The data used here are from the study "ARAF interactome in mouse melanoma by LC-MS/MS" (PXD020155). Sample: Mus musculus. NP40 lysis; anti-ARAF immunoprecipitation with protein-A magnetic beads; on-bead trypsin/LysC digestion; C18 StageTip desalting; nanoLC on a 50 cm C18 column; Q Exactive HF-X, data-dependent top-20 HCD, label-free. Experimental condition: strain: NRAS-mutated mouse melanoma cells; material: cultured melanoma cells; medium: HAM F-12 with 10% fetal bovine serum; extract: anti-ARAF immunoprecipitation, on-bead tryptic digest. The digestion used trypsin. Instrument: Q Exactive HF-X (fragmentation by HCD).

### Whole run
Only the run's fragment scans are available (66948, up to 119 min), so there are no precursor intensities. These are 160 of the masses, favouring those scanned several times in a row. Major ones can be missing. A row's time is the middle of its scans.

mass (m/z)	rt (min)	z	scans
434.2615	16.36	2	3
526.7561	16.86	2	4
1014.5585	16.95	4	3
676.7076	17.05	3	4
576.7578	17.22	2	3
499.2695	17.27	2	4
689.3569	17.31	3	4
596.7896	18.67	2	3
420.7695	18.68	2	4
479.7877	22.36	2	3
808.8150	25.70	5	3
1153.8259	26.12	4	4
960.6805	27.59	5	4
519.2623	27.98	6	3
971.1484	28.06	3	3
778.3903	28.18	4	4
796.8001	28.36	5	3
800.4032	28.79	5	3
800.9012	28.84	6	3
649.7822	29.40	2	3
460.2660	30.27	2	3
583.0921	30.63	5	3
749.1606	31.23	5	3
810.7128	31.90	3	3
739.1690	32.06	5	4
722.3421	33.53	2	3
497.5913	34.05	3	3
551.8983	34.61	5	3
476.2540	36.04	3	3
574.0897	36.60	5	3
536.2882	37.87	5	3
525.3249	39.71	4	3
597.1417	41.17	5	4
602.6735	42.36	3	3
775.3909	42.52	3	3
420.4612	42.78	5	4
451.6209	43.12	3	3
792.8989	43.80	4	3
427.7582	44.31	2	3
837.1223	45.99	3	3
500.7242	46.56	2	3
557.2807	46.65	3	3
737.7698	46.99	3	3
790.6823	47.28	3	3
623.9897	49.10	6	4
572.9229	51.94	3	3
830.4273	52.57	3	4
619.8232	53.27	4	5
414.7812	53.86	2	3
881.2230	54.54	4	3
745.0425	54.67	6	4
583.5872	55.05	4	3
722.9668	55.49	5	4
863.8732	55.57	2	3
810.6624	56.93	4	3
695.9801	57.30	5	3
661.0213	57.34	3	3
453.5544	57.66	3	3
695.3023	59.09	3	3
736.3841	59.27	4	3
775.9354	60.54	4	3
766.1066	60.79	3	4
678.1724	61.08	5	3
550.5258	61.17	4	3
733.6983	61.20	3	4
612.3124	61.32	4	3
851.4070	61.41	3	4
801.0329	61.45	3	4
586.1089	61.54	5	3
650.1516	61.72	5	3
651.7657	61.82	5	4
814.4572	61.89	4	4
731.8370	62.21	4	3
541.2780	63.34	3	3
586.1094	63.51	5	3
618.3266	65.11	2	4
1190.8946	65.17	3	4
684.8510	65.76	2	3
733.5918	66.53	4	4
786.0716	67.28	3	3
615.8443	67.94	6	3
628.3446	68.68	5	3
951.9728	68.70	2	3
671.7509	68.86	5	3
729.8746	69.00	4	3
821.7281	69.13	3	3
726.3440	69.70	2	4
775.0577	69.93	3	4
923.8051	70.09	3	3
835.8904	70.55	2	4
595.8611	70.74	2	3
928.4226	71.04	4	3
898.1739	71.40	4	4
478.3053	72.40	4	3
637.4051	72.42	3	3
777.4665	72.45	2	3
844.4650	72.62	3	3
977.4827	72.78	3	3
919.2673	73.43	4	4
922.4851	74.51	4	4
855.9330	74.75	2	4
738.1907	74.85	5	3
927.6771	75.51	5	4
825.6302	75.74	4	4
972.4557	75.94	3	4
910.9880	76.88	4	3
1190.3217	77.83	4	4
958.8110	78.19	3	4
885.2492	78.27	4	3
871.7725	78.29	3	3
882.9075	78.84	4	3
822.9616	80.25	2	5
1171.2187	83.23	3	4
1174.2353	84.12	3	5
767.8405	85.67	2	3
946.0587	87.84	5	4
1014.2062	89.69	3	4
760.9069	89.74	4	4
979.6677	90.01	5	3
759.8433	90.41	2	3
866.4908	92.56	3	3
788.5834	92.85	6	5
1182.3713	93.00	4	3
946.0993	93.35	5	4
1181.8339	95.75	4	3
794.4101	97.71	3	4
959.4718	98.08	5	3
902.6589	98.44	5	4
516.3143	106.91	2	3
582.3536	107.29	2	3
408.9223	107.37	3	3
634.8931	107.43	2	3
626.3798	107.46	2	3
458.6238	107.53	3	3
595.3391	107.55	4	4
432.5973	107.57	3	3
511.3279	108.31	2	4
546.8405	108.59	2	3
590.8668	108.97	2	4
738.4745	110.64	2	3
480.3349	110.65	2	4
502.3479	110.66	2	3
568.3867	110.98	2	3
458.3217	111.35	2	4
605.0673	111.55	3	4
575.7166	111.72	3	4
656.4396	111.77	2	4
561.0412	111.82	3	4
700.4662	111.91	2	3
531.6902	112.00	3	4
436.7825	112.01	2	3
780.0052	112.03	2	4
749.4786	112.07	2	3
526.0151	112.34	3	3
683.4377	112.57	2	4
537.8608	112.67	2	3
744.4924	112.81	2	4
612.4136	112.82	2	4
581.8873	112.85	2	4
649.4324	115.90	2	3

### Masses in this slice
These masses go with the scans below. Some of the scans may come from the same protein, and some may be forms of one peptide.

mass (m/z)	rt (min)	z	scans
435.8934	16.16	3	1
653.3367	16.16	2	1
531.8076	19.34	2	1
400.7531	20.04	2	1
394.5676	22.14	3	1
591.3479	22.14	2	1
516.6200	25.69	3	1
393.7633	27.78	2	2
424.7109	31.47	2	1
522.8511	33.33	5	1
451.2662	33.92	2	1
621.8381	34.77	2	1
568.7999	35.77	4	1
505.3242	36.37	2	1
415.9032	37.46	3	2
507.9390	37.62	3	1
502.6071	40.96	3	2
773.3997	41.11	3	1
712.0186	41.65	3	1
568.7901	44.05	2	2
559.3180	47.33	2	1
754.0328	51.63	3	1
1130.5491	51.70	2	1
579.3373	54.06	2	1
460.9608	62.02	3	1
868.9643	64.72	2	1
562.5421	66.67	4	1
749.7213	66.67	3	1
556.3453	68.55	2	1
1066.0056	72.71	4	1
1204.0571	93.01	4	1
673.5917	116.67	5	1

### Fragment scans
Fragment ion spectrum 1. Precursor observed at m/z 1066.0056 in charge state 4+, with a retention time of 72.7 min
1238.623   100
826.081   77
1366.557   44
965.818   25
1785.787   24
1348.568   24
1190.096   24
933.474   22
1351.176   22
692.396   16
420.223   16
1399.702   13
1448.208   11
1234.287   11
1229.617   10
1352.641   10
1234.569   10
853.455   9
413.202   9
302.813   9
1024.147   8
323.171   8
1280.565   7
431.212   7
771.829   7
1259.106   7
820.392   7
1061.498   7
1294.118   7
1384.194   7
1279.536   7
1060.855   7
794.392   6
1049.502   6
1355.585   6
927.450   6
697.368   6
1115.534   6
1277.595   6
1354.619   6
Peaks accounted for: y(6) (692.396), y(21)(2+) (1190.096), y(22)(2+) (1238.623), y(22)(3+) (826.081), y(24)(2+) (1351.176), y(25)(2+) (1399.702), y(25)(3+) (933.474), y(26)(2+) (1448.208), y(26)(3+) (965.818), y(35)(3+) (1277.595), b(4) (431.212), b(12) (1279.536), b(13) (1366.557), b(17) (1785.787), y(22)-H2O(2+) (1229.617), y(23)-NH3(2+) (1294.118), b(4)-H2O (413.202), b(13)-H2O (1348.568), b(15)-H2O(2+) (771.829), prec-H2O(4+) (1061.498), PPQ internal (323.171), PPPQ internal (420.223)
Proposed peptides:
- SLTEMSSDFGHSSPPPQPPSMNSLSSENRFHSLPFSLTK	60%
- another sequence or form	40%
From: Ubiquitin carboxyl-terminal hydrolase CYLD (Cyld, Q80TQ2), if the peptide is right

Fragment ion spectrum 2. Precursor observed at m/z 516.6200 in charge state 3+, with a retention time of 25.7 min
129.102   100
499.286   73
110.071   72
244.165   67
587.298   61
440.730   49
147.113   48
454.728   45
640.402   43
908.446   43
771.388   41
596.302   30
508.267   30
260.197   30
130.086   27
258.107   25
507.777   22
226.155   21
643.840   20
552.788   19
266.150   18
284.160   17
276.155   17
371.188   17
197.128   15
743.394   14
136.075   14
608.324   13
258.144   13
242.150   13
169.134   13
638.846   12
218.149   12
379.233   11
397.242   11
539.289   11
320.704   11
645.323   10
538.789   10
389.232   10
Peaks accounted for: y(1) (147.113), y(2) (244.165), y(6) (640.402), y(6)(2+) (320.704), y(7)(2+) (389.232), b(5) (608.324), b(6) (771.388), b(7) (908.446), b(7)(2+) (454.728), b(9)(2+) (552.788), b(10)(2+) (596.302), y(1)-H2O (129.102), y(1)-NH3 (130.086), y(2)-H2O (226.155), b(10)-H2O(2+) (587.298), b(11)-H2O(2+) (643.840), a(6) (743.394), PV-CO internal (169.134), PV internal (197.128), PVS-H2O internal (266.150), PVS internal (284.160), PVSL internal (397.242), imm(H) (110.071), imm(Y) (136.075)
Proposed peptides:
- RLNHSYHPVSLPK	99%
From: Ubiquitin carboxyl-terminal hydrolase CYLD (Cyld, Q80TQ2)

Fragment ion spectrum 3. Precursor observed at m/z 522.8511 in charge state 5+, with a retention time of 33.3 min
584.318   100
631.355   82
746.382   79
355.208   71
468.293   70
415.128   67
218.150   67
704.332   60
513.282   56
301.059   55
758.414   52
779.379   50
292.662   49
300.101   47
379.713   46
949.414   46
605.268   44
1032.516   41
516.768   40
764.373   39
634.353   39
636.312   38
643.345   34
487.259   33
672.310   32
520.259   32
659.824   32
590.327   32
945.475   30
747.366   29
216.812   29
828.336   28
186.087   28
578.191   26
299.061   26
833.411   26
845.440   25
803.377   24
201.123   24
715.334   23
Peaks accounted for: y(4) (487.259), y(5) (584.318), y(5)(2+) (292.662), y(9) (1032.516), y(9)(2+) (516.768), y(13)(2+) (779.379), b(2) (186.087)
Proposed peptides:
- ANPEVHNYQPQYHPDVHPSQPR	60%
- another sequence or form	40%
From: Band 4.1-like protein 4B (Epb41l4b, Q9JMC8), if the peptide is right

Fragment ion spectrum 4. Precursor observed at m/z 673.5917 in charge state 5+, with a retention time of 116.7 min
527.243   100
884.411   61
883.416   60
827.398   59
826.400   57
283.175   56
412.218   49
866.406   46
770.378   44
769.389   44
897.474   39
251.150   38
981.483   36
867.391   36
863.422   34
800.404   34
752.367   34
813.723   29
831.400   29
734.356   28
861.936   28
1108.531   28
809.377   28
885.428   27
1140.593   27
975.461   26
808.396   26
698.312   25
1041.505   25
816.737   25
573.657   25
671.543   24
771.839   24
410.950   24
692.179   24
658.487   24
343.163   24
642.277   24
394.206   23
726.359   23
Peaks accounted for: none made
Proposed peptides: unassigned

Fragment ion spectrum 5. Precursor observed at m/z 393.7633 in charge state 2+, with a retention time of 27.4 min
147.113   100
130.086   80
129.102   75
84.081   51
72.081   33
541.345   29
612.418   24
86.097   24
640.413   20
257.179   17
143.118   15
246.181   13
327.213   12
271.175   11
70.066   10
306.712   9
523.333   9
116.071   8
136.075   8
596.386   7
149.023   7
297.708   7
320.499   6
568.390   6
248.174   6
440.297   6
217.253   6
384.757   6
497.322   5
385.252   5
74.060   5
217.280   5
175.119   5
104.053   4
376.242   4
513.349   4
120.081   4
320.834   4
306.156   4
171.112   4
Peaks accounted for: y(1) (147.113), y(2) (246.181), b(2) (171.112), b(3) (327.213), b(4) (440.297), b(5) (541.345), b(5)(2+) (271.175), b(6) (640.413), y(1)-H2O (129.102), y(1)-NH3 (130.086), b(5)-H2O (523.333), a(2) (143.118), a(5) (513.349), a(6) (612.418), prec-H2O(2+) (384.757), prec-NH3(2+) (385.252), imm(V) (72.081), imm(T) (74.060), imm(K-NH3) (84.081), imm(L/I) (86.097)
Proposed peptides:
- GLRITVK	99%
From: Large ribosomal subunit protein uL11 (Rpl12, P35979)

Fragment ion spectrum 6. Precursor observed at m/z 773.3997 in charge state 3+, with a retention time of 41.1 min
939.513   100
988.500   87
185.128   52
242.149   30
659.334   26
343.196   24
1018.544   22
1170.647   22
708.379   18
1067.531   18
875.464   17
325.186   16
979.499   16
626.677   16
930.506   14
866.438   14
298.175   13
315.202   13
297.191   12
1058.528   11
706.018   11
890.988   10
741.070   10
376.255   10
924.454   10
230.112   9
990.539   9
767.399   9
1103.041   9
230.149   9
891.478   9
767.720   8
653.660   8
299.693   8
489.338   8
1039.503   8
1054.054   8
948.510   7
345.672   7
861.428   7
Peaks accounted for: y(3) (376.255), y(4) (489.338), y(10) (1170.647), y(18)(2+) (988.500), y(20)(2+) (1067.531), y(21)(2+) (1103.041), b(2) (185.128), b(3) (242.149), b(4) (343.196), y(17)-H3PO4(2+) (890.988), y(18)-H3PO4(2+) (939.513), y(18)-H2O(2+) (979.499), y(20)-H3PO4(2+) (1018.544), y(20)-H2O(2+) (1058.528), y(21)-H3PO4(2+) (1054.054), b(4)-H2O (325.186), b(18)-H3PO4(2+) (866.438), a(4) (315.202), prec-H2O(3+) (767.399), prec-NH3(3+) (767.720), AGT internal (230.112), TK internal (230.149)
Proposed peptides:
- IAGTPGTGGRLS[Phospho]PENNQVLTKK	75%
- IAGTPGT[Phospho]GGRLSPENNQVLTKK	10%
- another sequence or form	15%
The peaks do not settle the modification site.
From: Transcription initiation factor TFIID subunit 12 (Taf12, Q8VE65)

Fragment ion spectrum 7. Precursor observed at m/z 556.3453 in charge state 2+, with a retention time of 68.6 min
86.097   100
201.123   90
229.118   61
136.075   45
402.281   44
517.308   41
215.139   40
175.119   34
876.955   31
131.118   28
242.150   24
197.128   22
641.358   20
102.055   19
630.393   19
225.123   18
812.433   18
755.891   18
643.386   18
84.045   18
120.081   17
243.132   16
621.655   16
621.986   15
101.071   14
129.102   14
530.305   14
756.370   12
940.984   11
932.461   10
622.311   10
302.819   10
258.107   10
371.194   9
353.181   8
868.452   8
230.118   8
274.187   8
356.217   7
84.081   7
Peaks accounted for: y(1) (175.119), y(6) (530.305), y(7) (643.386), b(2) (243.132), b(3) (356.217), b(2)-H2O (225.123), a(1) (102.055), a(2) (215.139), VAA internal (242.150), imm(E-H2O) (84.045), imm(L/I) (86.097)
Proposed peptides:
- ELLIIGGVAAR	99%
From: ATP-dependent RNA helicase DDX1 (Ddx1, Q91VR5)

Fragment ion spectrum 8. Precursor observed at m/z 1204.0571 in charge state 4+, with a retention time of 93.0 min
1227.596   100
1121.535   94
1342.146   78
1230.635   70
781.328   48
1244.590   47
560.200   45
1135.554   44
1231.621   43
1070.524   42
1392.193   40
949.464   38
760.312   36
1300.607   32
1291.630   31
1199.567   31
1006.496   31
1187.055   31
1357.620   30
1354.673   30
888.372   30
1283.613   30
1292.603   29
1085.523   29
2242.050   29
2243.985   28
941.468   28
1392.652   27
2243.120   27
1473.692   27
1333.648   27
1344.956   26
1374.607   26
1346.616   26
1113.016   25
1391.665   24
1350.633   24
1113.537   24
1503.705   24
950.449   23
Peaks accounted for: none made
Proposed peptides: not identified

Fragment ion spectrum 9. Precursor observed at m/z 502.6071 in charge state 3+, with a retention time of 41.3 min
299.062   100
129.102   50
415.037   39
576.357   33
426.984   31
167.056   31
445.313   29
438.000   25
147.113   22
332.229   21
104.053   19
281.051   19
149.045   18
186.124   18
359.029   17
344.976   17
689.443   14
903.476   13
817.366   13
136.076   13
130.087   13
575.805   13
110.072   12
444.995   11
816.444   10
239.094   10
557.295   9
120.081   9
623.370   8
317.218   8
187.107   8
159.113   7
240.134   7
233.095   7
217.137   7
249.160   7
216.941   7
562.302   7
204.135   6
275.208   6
Peaks accounted for: y(1) (147.113), y(2) (275.208), y(3) (332.229), y(4) (445.313), y(5) (576.357), y(6) (689.443), y(11)(2+) (623.370), b(7) (817.366), y(1)-H2O (129.102), y(1)-NH3 (130.087), a(2) (233.095), imm(M) (104.053)
Proposed peptides:
- MEKEGLEIMIGKK	99%
From: Ubiquitin carboxyl-terminal hydrolase CYLD (Cyld, Q80TQ2)

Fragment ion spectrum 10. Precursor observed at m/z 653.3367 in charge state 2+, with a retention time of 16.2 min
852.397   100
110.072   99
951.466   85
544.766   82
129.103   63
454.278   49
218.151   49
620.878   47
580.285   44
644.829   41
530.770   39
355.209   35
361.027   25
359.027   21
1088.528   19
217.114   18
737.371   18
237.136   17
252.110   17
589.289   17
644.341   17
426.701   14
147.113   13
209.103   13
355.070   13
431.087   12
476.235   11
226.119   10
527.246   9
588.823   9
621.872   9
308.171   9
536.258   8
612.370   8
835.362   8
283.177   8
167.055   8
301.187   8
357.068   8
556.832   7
Peaks accounted for: y(1) (147.113), y(2) (218.151), y(3) (355.209), y(4) (454.278), b(2) (252.110), b(6) (737.371), b(7) (852.397), b(7)(2+) (426.701), b(8) (951.466), b(8)(2+) (476.235), b(9) (1088.528), b(9)(2+) (544.766), b(10)(2+) (580.285), y(1)-H2O (129.103), b(9)-NH3(2+) (536.258), prec-NH3(2+) (644.829), HA internal (209.103), VH internal (237.136), VHA internal (308.171), imm(H) (110.072)
Proposed peptides:
- NHIRTDDVHAK	99%
From: ATP-dependent RNA helicase DDX1 (Ddx1, Q91VR5)

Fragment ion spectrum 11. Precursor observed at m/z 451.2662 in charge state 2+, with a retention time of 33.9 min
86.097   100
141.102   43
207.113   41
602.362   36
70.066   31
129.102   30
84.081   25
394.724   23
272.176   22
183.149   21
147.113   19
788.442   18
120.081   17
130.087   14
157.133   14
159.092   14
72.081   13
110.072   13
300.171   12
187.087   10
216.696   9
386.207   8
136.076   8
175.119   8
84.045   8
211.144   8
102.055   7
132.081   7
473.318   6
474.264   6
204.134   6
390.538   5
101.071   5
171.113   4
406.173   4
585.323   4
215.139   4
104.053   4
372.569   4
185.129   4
Peaks accounted for: y(1) (147.113), y(2) (204.134), y(4) (473.318), y(5) (602.362), y(6) (788.442), y(6)(2+) (394.724), b(2) (300.171), y(1)-H2O (129.102), y(1)-NH3 (130.087), y(6)-NH3(2+) (386.207), a(2) (272.176), LG internal (171.113), imm(E-H2O) (84.045), imm(K-NH3) (84.081), imm(L/I) (86.097), imm(E) (102.055), imm(W) (159.092)
Proposed peptides:
- LWERLGK	99%
From: ATP-dependent RNA helicase DDX1 (Ddx1, Q91VR5)

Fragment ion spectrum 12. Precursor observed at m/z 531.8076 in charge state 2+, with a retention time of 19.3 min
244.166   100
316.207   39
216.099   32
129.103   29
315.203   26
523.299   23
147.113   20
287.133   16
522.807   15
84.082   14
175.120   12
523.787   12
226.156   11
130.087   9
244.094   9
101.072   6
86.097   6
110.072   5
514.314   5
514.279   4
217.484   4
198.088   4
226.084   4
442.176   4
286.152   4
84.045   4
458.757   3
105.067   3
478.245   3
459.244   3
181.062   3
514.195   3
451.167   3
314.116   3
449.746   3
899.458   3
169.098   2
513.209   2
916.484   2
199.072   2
Peaks accounted for: y(1) (147.113), b(7) (916.484), b(7)(2+) (458.757), y(1)-H2O (129.103), y(1)-NH3 (130.087), b(2)-NH3 (226.084), b(7)-NH3 (899.458), b(7)-H2O(2+) (449.746), a(1) (101.072), prec-H2O(2+) (522.807), prec-NH3(2+) (523.299), imm(E-H2O) (84.045), imm(K-NH3) (84.082), imm(L/I) (86.097)
Proposed peptides:
- QNLERFKK	60%
- another sequence or form	40%
From: ATP-dependent RNA helicase DDX1 (Ddx1, Q91VR5), if the peptide is right

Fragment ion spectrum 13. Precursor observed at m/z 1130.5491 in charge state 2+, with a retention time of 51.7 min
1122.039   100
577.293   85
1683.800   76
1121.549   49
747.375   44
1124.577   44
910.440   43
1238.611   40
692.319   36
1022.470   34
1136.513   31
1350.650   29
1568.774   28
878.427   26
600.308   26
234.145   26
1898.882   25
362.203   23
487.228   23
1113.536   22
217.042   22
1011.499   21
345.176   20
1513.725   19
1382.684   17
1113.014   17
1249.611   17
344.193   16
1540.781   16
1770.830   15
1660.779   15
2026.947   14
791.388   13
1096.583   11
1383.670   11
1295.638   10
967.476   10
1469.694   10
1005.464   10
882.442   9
Peaks accounted for: y(2) (234.145), y(3) (362.203), y(5) (577.293), y(6) (692.319), y(7) (791.388), y(8) (878.427), y(10) (1022.470), y(11) (1136.513), y(12) (1249.611), y(13) (1350.650), y(14) (1513.725), y(15) (1660.779), b(4) (487.228), b(5) (600.308), b(6) (747.375), b(7) (910.440), b(8) (1011.499), b(9) (1124.577), b(10) (1238.611), b(11) (1295.638), b(12) (1382.684), b(13) (1469.694), b(14) (1568.774), b(15) (1683.800), b(16) (1770.830), b(17) (1898.882), b(18) (2026.947), y(3)-H2O (344.193), y(3)-NH3 (345.176), y(10)-NH3 (1005.464), a(7) (882.442), a(9) (1096.583), a(14) (1540.781), prec-H2O(2+) (1121.549), prec-NH3(2+) (1122.039)
Proposed peptides:
- NRSELFYTLNGSSVDSQQSK	99%
From: Ubiquitin carboxyl-terminal hydrolase CYLD (Cyld, Q80TQ2)

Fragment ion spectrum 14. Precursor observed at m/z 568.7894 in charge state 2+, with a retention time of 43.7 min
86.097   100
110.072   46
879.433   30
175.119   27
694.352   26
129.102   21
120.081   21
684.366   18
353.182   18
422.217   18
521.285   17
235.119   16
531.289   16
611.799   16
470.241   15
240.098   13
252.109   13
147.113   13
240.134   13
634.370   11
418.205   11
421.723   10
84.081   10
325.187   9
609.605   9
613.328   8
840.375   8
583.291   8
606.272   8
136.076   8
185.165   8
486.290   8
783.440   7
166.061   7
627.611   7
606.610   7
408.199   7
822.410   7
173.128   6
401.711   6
Peaks accounted for: y(1) (175.119), y(3) (418.205), y(4) (531.289), y(5) (694.352), y(6) (822.410), y(7) (879.433), b(3)-H2O (240.134), imm(L/I) (86.097), imm(Y) (136.076)
Proposed peptides:
- GSIGQYIQDR	99%
From: Ubiquitin carboxyl-terminal hydrolase CYLD (Cyld, Q80TQ2)

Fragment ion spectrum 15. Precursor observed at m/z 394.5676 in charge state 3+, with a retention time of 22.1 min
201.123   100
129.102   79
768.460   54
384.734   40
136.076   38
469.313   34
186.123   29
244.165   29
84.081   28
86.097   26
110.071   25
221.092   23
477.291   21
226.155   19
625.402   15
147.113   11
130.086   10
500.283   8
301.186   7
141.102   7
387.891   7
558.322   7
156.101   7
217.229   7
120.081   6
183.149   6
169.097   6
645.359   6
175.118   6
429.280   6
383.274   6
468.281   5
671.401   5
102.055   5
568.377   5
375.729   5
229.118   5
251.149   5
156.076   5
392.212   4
Peaks accounted for: y(1) (147.113), y(2) (244.165), y(3) (301.186), y(4) (429.280), y(5) (558.322), y(6) (671.401), y(7) (768.460), y(7)(2+) (384.734), y(9)(2+) (477.291), b(2) (229.118), y(1)-H2O (129.102), y(1)-NH3 (130.086), y(2)-H2O (226.155), y(7)-H2O(2+) (375.729), y(9)-H2O(2+) (468.281), a(2) (201.123), GK internal (186.123), imm(K-NH3) (84.081), imm(L/I) (86.097), imm(E) (102.055)
Proposed peptides:
- DIGKPIEKGPK	99%
From: Endothelial differentiation-related factor 1 (Edf1, Q9JMG1)

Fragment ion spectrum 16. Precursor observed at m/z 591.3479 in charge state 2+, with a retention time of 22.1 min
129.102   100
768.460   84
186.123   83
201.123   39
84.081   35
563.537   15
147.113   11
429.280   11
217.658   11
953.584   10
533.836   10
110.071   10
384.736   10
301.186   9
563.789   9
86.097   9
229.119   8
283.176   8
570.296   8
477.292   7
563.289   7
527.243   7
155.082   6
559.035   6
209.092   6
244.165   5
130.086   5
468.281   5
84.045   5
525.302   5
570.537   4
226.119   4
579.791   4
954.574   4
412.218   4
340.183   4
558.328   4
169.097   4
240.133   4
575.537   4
The same neutral mass as scan 15, at another charge and at about the same time. Recurring here: that scan's y(1), y(2), y(3), y(4), y(5), y(7), y(7)(2+) and y(9)(2+).
Peaks accounted for: y(1) (147.113), y(2) (244.165), y(3) (301.186), y(4) (429.280), y(5) (558.328), y(7) (768.460), y(7)(2+) (384.736), y(9) (953.584), y(9)(2+) (477.292), y(10)(2+) (533.836), b(2) (229.119), y(1)-H2O (129.102), y(1)-NH3 (130.086), y(3)-H2O (283.176), y(9)-H2O(2+) (468.281), a(2) (201.123), EKGP internal (412.218), PIEKG internal (525.302), imm(E-H2O) (84.045), imm(K-NH3) (84.081), imm(L/I) (86.097)
Proposed peptides:
- DIGKPIEKGPK	99%
From: Endothelial differentiation-related factor 1 (Edf1, Q9JMG1)

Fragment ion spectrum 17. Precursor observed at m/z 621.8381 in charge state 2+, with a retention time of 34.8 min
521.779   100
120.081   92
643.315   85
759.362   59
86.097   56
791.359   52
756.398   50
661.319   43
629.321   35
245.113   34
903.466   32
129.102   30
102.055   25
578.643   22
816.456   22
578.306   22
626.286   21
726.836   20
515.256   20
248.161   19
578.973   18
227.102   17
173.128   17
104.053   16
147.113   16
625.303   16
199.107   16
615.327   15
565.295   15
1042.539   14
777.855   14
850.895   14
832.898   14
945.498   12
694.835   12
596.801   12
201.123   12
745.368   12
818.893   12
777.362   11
Peaks accounted for: y(1) (147.113), y(2) (248.161), y(7) (816.456), y(8) (945.498), y(9)(2+) (521.779), y(10)(2+) (565.295), b(2) (201.123), y(1)-H2O (129.102), a(2) (173.128), imm(L/I) (86.097), imm(E) (102.055)
Proposed peptides:
- LSPENNQVLTK	99%
From: Transcription initiation factor TFIID subunit 12 (Taf12, Q8VE65)

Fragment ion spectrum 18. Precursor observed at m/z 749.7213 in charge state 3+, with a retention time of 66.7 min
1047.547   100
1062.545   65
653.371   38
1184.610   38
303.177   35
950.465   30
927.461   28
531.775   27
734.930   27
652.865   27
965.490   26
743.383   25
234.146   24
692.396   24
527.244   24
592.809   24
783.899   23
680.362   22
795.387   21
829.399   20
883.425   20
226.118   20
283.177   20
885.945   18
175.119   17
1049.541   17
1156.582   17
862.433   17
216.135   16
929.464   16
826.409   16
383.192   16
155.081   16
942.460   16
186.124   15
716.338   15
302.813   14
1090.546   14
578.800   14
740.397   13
Peaks accounted for: y(2) (234.146), y(6) (680.362), y(7) (795.387), y(9) (965.490), y(10) (1062.545), y(10)(2+) (531.775), b(9) (1047.547), b(10) (1184.610), b(10)(2+) (592.809), b(14)(2+) (783.899), b(16)(2+) (885.945), b(17)(2+) (950.465), y(2)-H2O (216.135), prec-H2O(3+) (743.383), PG internal (155.081), PGID internal (383.192)
Proposed peptides:
- EYRVTIVADHPGIDFGELSK as its M+1 isotope	90%
From: High mobility group protein 2-like 1 (Hmgxb4, Q80Y32)

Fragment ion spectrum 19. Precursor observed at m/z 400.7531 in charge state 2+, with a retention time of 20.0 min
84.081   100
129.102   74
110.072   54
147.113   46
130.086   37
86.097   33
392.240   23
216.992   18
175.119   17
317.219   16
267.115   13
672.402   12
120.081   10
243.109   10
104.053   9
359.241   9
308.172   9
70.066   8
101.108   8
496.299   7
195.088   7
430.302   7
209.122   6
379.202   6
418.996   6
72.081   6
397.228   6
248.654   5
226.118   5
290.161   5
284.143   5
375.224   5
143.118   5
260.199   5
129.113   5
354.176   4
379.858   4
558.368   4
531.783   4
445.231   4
Peaks accounted for: y(1) (147.113), y(2) (260.199), y(3) (317.219), y(4) (430.302), y(5) (558.368), y(6) (672.402), y(1)-H2O (129.102), y(1)-NH3 (130.086), b(2)-NH3 (226.118), b(3)-NH3 (354.176), a(1) (101.108), prec-NH3(2+) (392.240), imm(K-NH3) (84.081), imm(L/I) (86.097)
Proposed peptides:
- KNQIGLK	99%
From: Ubiquitin carboxyl-terminal hydrolase CYLD (Cyld, Q80TQ2)

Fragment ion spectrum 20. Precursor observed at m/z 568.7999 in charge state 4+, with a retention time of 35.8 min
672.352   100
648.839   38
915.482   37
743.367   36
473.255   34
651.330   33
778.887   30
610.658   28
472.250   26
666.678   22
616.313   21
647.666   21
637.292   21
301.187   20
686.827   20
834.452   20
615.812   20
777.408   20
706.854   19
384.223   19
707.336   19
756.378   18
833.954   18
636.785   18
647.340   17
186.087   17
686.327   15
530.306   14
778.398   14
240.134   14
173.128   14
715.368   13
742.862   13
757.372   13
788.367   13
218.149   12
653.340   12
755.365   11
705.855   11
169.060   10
Peaks accounted for: y(14)(2+) (777.408), y(15)(2+) (833.954), y(16)(2+) (915.482), y(16)(3+) (610.658), y(17)(3+) (653.340), y(18)(3+) (672.352), b(3)-H2O (240.134), y(15)(2+) isotope (834.452)
Proposed peptides:
- GSIGQYIQDRSVGHSRVPSTK	90%
From: Ubiquitin carboxyl-terminal hydrolase CYLD (Cyld, Q80TQ2)

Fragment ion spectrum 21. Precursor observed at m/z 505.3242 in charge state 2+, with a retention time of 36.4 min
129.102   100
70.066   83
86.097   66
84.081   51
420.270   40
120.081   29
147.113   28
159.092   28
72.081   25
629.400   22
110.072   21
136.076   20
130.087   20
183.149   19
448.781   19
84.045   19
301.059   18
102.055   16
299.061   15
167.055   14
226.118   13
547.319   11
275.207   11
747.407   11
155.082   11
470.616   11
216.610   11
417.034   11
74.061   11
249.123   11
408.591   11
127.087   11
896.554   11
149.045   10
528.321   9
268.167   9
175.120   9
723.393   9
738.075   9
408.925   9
Peaks accounted for: y(1) (147.113), y(2) (275.207), y(6) (629.400), y(8)(2+) (420.270), y(9) (896.554), y(9)(2+) (448.781), b(3) (268.167), y(1)-H2O (129.102), y(1)-NH3 (130.087), imm(P) (70.066), imm(K-NH3) (84.081), imm(L/I) (86.097)
Proposed peptides:
- IGPLGLSPKK	99%
From: Large ribosomal subunit protein uL11 (Rpl12, P35979)

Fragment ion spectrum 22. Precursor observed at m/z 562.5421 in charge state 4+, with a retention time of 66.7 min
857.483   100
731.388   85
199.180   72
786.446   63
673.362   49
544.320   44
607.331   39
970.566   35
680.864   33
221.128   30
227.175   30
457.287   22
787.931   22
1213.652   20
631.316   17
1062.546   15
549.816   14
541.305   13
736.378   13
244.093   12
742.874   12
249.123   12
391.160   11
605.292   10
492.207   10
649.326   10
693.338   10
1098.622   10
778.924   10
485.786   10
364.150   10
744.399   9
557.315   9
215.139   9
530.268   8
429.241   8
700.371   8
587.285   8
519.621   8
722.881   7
Peaks accounted for: y(10) (1062.546), y(13)(2+) (693.338), y(14)(2+) (742.874), b(5) (649.326), b(4)-H2O (530.268), b(5)-H2O (631.316), b(6)-H2O (744.399)
Proposed peptides:
- EYRVTIVADHPGIDFGELSK as its M+1 isotope	60%
- another sequence or form	40%
From: High mobility group protein 2-like 1 (Hmgxb4, Q80Y32), if the peptide is right

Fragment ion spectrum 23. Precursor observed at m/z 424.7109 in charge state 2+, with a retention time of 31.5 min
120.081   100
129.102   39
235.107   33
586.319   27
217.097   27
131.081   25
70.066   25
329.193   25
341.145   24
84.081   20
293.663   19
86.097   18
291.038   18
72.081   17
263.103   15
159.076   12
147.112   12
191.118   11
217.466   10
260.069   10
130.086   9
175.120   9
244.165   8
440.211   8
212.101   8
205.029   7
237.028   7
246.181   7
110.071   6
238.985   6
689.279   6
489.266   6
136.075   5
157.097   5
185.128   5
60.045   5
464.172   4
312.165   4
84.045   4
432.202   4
Peaks accounted for: y(1) (147.112), y(2) (246.181), y(4) (489.266), y(5) (586.319), y(5)(2+) (293.663), b(2) (263.103), y(1)-H2O (129.102), y(1)-NH3 (130.086), a(2) (235.107), PN internal (212.101), PNE internal (341.145), PNEV internal (440.211), imm(P) (70.066), imm(V) (72.081), imm(E-H2O) (84.045), imm(K-NH3) (84.081), imm(F) (120.081)
Proposed peptides:
- FDPNEVK	95%
From: Large ribosomal subunit protein uL11 (Rpl12, P35979)

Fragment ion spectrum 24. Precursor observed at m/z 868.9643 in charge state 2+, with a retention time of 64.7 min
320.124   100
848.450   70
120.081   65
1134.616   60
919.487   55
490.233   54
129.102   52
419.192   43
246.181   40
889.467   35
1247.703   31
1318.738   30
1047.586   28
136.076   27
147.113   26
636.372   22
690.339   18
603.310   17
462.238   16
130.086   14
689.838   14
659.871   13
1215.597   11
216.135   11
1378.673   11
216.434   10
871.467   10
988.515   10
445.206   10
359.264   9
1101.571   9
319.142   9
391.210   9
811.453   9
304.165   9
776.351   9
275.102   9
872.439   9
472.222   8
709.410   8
Peaks accounted for: y(1) (147.113), y(2) (246.181), y(3) (359.264), y(5) (636.372), y(7) (848.450), y(8) (919.487), y(9) (1047.586), y(10) (1134.616), y(11) (1247.703), y(12) (1318.738), y(12)(2+) (659.871), y(13)(2+) (709.410), y(15)(2+) (811.453), b(3) (320.124), b(4) (419.192), b(5) (490.233), b(6) (603.310), b(7) (690.339), b(9) (889.467), b(11) (1101.571), b(12) (1215.597), b(13) (1378.673), b(13)(2+) (689.838), y(1)-H2O (129.102), y(1)-NH3 (130.086), b(5)-H2O (472.222), b(9)-H2O (871.467), b(9)-NH3 (872.439), a(5) (462.238), SK internal (216.135), GFV internal (304.165), imm(F) (120.081), imm(Y) (136.076)
Proposed peptides:
- DGFVALSKAPDNYIVK	99%
From: ATP-dependent RNA helicase DDX1 (Ddx1, Q91VR5)

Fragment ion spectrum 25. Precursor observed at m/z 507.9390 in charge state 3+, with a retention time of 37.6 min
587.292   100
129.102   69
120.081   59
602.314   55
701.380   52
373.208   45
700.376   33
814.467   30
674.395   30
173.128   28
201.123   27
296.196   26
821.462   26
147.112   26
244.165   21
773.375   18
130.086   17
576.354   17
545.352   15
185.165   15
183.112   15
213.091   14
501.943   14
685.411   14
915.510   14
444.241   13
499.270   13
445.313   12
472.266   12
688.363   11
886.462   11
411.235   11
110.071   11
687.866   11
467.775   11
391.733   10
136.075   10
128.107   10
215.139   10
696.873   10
Relative to scan 9, this peptide measures about 16.00 Da heavier. Shared peaks include scan 9's y(1), y(4) and y(5).
Peaks accounted for: y(1) (147.112), y(4) (445.313), y(5) (576.354), b(12)(2+) (688.363), y(1)-H2O (129.102), y(1)-NH3 (130.086), prec-H2O(3+) (501.943)
Proposed peptides:
- M[Oxidation]EKEGLEIMIGKK	75%
- MEKEGLEIM[Oxidation]IGKK	15%
The peaks do not settle the modification site.
From: Ubiquitin carboxyl-terminal hydrolase CYLD (Cyld, Q80TQ2)
Likely interfering peptide: VTLVSAAPEK, charge 2, m/z 507.80; its peaks: b(2) (201.123), y(3) (373.208), y(6) (602.314), y(7) (701.380), y(8) (814.467), y(9) (915.510)

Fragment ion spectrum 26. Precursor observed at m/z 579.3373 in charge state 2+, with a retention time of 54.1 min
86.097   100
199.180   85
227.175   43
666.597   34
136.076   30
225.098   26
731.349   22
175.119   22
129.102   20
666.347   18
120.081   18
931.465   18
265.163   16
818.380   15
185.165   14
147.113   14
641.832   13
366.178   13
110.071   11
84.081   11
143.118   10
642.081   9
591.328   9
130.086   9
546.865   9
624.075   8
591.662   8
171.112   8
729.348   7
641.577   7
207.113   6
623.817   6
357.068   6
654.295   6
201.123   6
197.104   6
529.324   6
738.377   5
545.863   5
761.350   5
Peaks accounted for: y(1) (147.113), b(2) (225.098), y(1)-H2O (129.102), y(1)-NH3 (130.086), a(2) (197.104), imm(K-NH3) (84.081), imm(L/I) (86.097), imm(H) (110.071), imm(F) (120.081)
Proposed peptides:
- SHSIFLINVK	60%
- another sequence or form	40%
From: Kinesin-1 heavy chain (Kif5b, Q61768), if the peptide is right

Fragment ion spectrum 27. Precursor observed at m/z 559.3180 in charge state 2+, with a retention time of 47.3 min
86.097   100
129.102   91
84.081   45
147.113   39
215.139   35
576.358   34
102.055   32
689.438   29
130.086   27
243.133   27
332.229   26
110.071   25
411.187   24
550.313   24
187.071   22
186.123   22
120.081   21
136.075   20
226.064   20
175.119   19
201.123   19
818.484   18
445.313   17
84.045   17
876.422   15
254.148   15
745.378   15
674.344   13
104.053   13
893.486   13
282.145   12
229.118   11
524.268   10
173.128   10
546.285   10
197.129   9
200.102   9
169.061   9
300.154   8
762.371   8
Compared with scan 9, this peptide measures about 388.18 Da lighter. Recurring here: that scan's y(1), y(3), y(4), y(5) and y(6).
Peaks accounted for: y(1) (147.113), y(3) (332.229), y(4) (445.313), y(5) (576.358), y(6) (689.438), y(7) (818.484), b(2) (187.071), b(3) (300.154), y(1)-H2O (129.102), y(1)-NH3 (130.086), b(2)-H2O (169.061), b(3)-H2O (282.145), b(4)-H2O (411.187), b(5)-H2O (524.268), a(1) (102.055), prec-H2O(2+) (550.313), GK internal (186.123), LE-CO internal (215.139), LE internal (243.133), imm(E-H2O) (84.045), imm(K-NH3) (84.081), imm(L/I) (86.097), imm(M) (104.053)
Proposed peptides:
- EGLEIMIGKK	99%
From: Ubiquitin carboxyl-terminal hydrolase CYLD (Cyld, Q80TQ2)

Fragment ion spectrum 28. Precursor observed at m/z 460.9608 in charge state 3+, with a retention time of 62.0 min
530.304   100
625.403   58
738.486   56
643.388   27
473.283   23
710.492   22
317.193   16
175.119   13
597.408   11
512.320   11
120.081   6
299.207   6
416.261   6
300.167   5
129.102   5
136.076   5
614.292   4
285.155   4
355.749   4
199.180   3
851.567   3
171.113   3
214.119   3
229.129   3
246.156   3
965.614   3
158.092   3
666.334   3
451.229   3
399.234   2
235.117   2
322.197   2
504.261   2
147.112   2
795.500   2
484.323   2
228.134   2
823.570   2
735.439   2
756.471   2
Against scan 7, the neutral mass is about 269.18 Da heavier. Recurring here: scan 7's y(1), y(6) and y(7). Moved by the same mass: that scan's b(2) to 512.320 (b(4) here), b(3) to 625.403 (b(5) here).
Peaks accounted for: y(1) (175.119), y(2) (246.156), y(3) (317.193), y(4) (416.261), y(5) (473.283), y(6) (530.304), y(7) (643.388), y(7)(2+) (322.197), y(8) (756.471), b(3) (399.234), b(4) (512.320), b(5) (625.403), b(6) (738.486), b(7) (851.567), b(9) (965.614), y(1)-NH3 (158.092), y(2)-NH3 (229.129), y(3)-NH3 (300.167), a(4) (484.323), a(5) (597.408), a(6) (710.492), IG internal (171.113), GGV internal (214.119), IGG internal (228.134), GGVA internal (285.155)
Proposed peptides:
- LRELLIIGGVAAR	99%
From: ATP-dependent RNA helicase DDX1 (Ddx1, Q91VR5)

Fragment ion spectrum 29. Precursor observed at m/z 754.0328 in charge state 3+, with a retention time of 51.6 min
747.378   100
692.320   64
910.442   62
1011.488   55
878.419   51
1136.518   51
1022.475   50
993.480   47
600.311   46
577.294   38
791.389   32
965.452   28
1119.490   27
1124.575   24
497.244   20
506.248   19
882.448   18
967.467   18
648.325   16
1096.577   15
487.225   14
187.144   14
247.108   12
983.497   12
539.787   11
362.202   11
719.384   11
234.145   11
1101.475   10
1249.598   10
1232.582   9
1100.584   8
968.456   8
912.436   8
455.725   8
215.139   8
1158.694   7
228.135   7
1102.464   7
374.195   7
Same neutral mass as scan 13, at another charge and at about the same time. Shared peaks include scan 13's y(3), y(5), y(6), y(7), y(8), y(10), y(11) and y(12).
Peaks accounted for: y(2) (234.145), y(3) (362.202), y(5) (577.294), y(6) (692.320), y(7) (791.389), y(8) (878.419), y(9) (965.452), y(10) (1022.475), y(11) (1136.518), y(12) (1249.598), b(4) (487.225), b(5) (600.311), b(6) (747.378), b(6)(2+) (374.195), b(7) (910.442), b(7)(2+) (455.725), b(8) (1011.488), b(8)(2+) (506.248), b(9) (1124.575), b(11)(2+) (648.325), y(11)-NH3 (1119.490), y(12)-NH3 (1232.582), b(8)-H2O (993.480), b(8)-H2O(2+) (497.244), a(6) (719.384), a(7) (882.448), a(8) (983.497), a(9) (1096.577), TL-CO internal (187.144), TL internal (215.139), LN internal (228.135)
Proposed peptides:
- NRSELFYTLNGSSVDSQQSK	99%
From: Ubiquitin carboxyl-terminal hydrolase CYLD (Cyld, Q80TQ2)

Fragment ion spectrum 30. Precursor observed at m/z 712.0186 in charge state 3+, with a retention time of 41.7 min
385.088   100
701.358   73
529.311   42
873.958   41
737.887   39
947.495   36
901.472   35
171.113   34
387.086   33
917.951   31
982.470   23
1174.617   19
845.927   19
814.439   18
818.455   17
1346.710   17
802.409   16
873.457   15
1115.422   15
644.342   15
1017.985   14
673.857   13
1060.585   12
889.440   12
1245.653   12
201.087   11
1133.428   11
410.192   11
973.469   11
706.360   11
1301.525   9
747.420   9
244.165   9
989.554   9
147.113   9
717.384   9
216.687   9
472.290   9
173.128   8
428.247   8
Peaks accounted for: y(1) (147.113), y(2) (244.165), y(4) (428.247), y(6) (747.420), y(7) (818.455), y(8) (947.495), y(9) (1060.585), y(10) (1174.617), y(11) (1245.653), y(12) (1346.710), y(12)(2+) (673.857), y(14)(2+) (737.887), y(15)(2+) (802.409), y(16)(2+) (845.927), y(17)(2+) (889.440), y(18)(2+) (917.951), y(19)(2+) (982.470), y(20)(2+) (1017.985), b(2) (171.113), y(19)-H2O(2+) (973.469), AE internal (201.087)
Proposed peptides:
- VAEGSSEGATANIEAYRPSPK	99%
From: E3 ubiquitin-protein ligase PDZRN3 (Pdzrn3, Q69ZS0)
Likely interfering peptide: SSSGSEHSTEGSVSLGDGPLSR, charge 3, m/z 711.66; its peaks: y(4) (472.290), y(5) (529.311), y(7) (701.358), y(8) (814.439), y(9) (901.472), b(12) (1133.428)

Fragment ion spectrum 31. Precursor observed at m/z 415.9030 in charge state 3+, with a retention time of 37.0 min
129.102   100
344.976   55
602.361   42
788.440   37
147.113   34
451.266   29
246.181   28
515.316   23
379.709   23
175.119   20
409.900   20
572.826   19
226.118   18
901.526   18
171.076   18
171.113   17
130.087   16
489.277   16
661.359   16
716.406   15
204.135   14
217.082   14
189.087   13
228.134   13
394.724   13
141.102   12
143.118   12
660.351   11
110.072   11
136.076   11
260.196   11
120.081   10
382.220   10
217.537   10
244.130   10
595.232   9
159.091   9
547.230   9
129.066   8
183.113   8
Compared with scan 11, this peptide measures about 344.17 Da heavier. Recurring here: scan 11's y(1), y(2), y(5), y(6) and y(6)(2+).
Peaks accounted for: y(1) (147.113), y(2) (204.135), y(5) (602.361), y(6) (788.440), y(6)(2+) (394.724), y(7) (901.526), y(7)(2+) (451.266), y(8)(2+) (515.316), y(9)(2+) (572.826), y(9)(3+) (382.220), b(2) (217.082), y(1)-H2O (129.102), y(1)-NH3 (130.087), a(2) (189.087), prec-H2O(3+) (409.900), imm(W) (159.091)
Proposed peptides:
- TDKLWERLGK	99%
From: ATP-dependent RNA helicase DDX1 (Ddx1, Q91VR5)

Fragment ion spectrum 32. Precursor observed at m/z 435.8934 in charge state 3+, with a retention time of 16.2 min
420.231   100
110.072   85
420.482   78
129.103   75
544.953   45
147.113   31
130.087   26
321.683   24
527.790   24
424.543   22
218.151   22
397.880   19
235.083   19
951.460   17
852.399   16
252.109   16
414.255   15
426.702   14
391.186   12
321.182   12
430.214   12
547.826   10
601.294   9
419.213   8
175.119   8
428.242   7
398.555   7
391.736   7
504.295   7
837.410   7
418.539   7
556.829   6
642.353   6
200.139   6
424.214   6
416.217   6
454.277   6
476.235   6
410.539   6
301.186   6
Same neutral mass as scan 10, at another charge and at about the same time. Recurring here: that scan's b(2), b(7), b(7)(2+), b(8), b(8)(2+), y(1), y(2) and y(4).
Peaks accounted for: y(1) (147.113), y(2) (218.151), y(4) (454.277), y(9)(2+) (527.790), y(10)(3+) (397.880), b(2) (252.109), b(7) (852.399), b(7)(2+) (426.702), b(8) (951.460), b(8)(2+) (476.235), y(1)-H2O (129.103), y(1)-NH3 (130.087), y(2)-H2O (200.139), b(2)-NH3 (235.083), prec-NH3(3+) (430.214), imm(H) (110.072)
Proposed peptides:
- NHIRTDDVHAK	99%
From: ATP-dependent RNA helicase DDX1 (Ddx1, Q91VR5)

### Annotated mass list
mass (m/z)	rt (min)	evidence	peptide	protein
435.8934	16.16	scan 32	NHIRTDDVHAK	Ddx1
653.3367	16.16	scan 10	NHIRTDDVHAK	Ddx1
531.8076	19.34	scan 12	QNLERFKK (uncertain)	Ddx1, if the peptide is right
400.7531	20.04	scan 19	KNQIGLK	Cyld
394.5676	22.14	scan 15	DIGKPIEKGPK	Edf1
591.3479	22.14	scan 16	DIGKPIEKGPK	Edf1
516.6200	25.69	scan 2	RLNHSYHPVSLPK	Cyld
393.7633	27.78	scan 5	GLRITVK	Rpl12
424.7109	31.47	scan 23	FDPNEVK	Rpl12
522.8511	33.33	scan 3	ANPEVHNYQPQYHPDVHPSQPR (uncertain)	Epb41l4b, if the peptide is right
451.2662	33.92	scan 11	LWERLGK	Ddx1
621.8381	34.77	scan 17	LSPENNQVLTK	Taf12
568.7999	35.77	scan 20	GSIGQYIQDRSVGHSRVPSTK	Cyld
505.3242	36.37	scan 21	IGPLGLSPKK	Rpl12
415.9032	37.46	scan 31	TDKLWERLGK	Ddx1
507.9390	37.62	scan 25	M[Oxidation]EKEGLEIMIGKK (site uncertain)	Cyld
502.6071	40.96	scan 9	MEKEGLEIMIGKK	Cyld
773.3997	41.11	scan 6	IAGTPGTGGRLS[Phospho]PENNQVLTKK (site uncertain)	Taf12
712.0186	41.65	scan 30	VAEGSSEGATANIEAYRPSPK	Pdzrn3
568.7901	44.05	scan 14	GSIGQYIQDR	Cyld
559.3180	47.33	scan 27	EGLEIMIGKK	Cyld
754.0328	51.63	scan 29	NRSELFYTLNGSSVDSQQSK	Cyld
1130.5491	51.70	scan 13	NRSELFYTLNGSSVDSQQSK	Cyld
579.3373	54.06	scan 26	SHSIFLINVK (uncertain)	Kif5b, if the peptide is right
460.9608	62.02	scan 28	LRELLIIGGVAAR	Ddx1
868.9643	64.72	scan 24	DGFVALSKAPDNYIVK	Ddx1
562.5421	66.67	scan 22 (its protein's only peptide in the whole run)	EYRVTIVADHPGIDFGELSK as its M+1 isotope (uncertain)	Hmgxb4, if the peptide is right (rests on one peptide)
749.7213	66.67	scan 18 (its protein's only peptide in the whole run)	EYRVTIVADHPGIDFGELSK as its M+1 isotope	Hmgxb4 (rests on one peptide)
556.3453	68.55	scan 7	ELLIIGGVAAR	Ddx1
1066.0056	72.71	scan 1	SLTEMSSDFGHSSPPPQPPSMNSLSSENRFHSLPFSLTK (uncertain)	Cyld, if the peptide is right
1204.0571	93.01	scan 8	unknown	-
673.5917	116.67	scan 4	unknown	-

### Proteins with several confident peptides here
- Scans 2, 9, 13, 14, 19, 20, 25, 27 and 29: 7 peptides of Ubiquitin carboxyl-terminal hydrolase CYLD (Cyld, Q80TQ2). These scans cover residues 44-64, 67-73, 347-366, 575-587 and 826-838 of its 952 residues. Scan 1 may belong here too.
- Scans 5, 21 and 23: 3 peptides of Large ribosomal subunit protein uL11 (Rpl12, P35979). These scans cover residues 5-11, 32-41 and 55-61 of its 165 residues.
- Scans 6 and 17: 2 peptides of Transcription initiation factor TFIID subunit 12 (Taf12, Q8VE65). These scans cover residues 40-61 of its 161 residues.
- Scans 7, 10, 11, 24, 28, 31 and 32: 6 peptides of ATP-dependent RNA helicase DDX1 (Ddx1, Q91VR5). These scans cover residues 253-268, 318-330 and 452-472 of its 740 residues. Scan 12 may belong here too.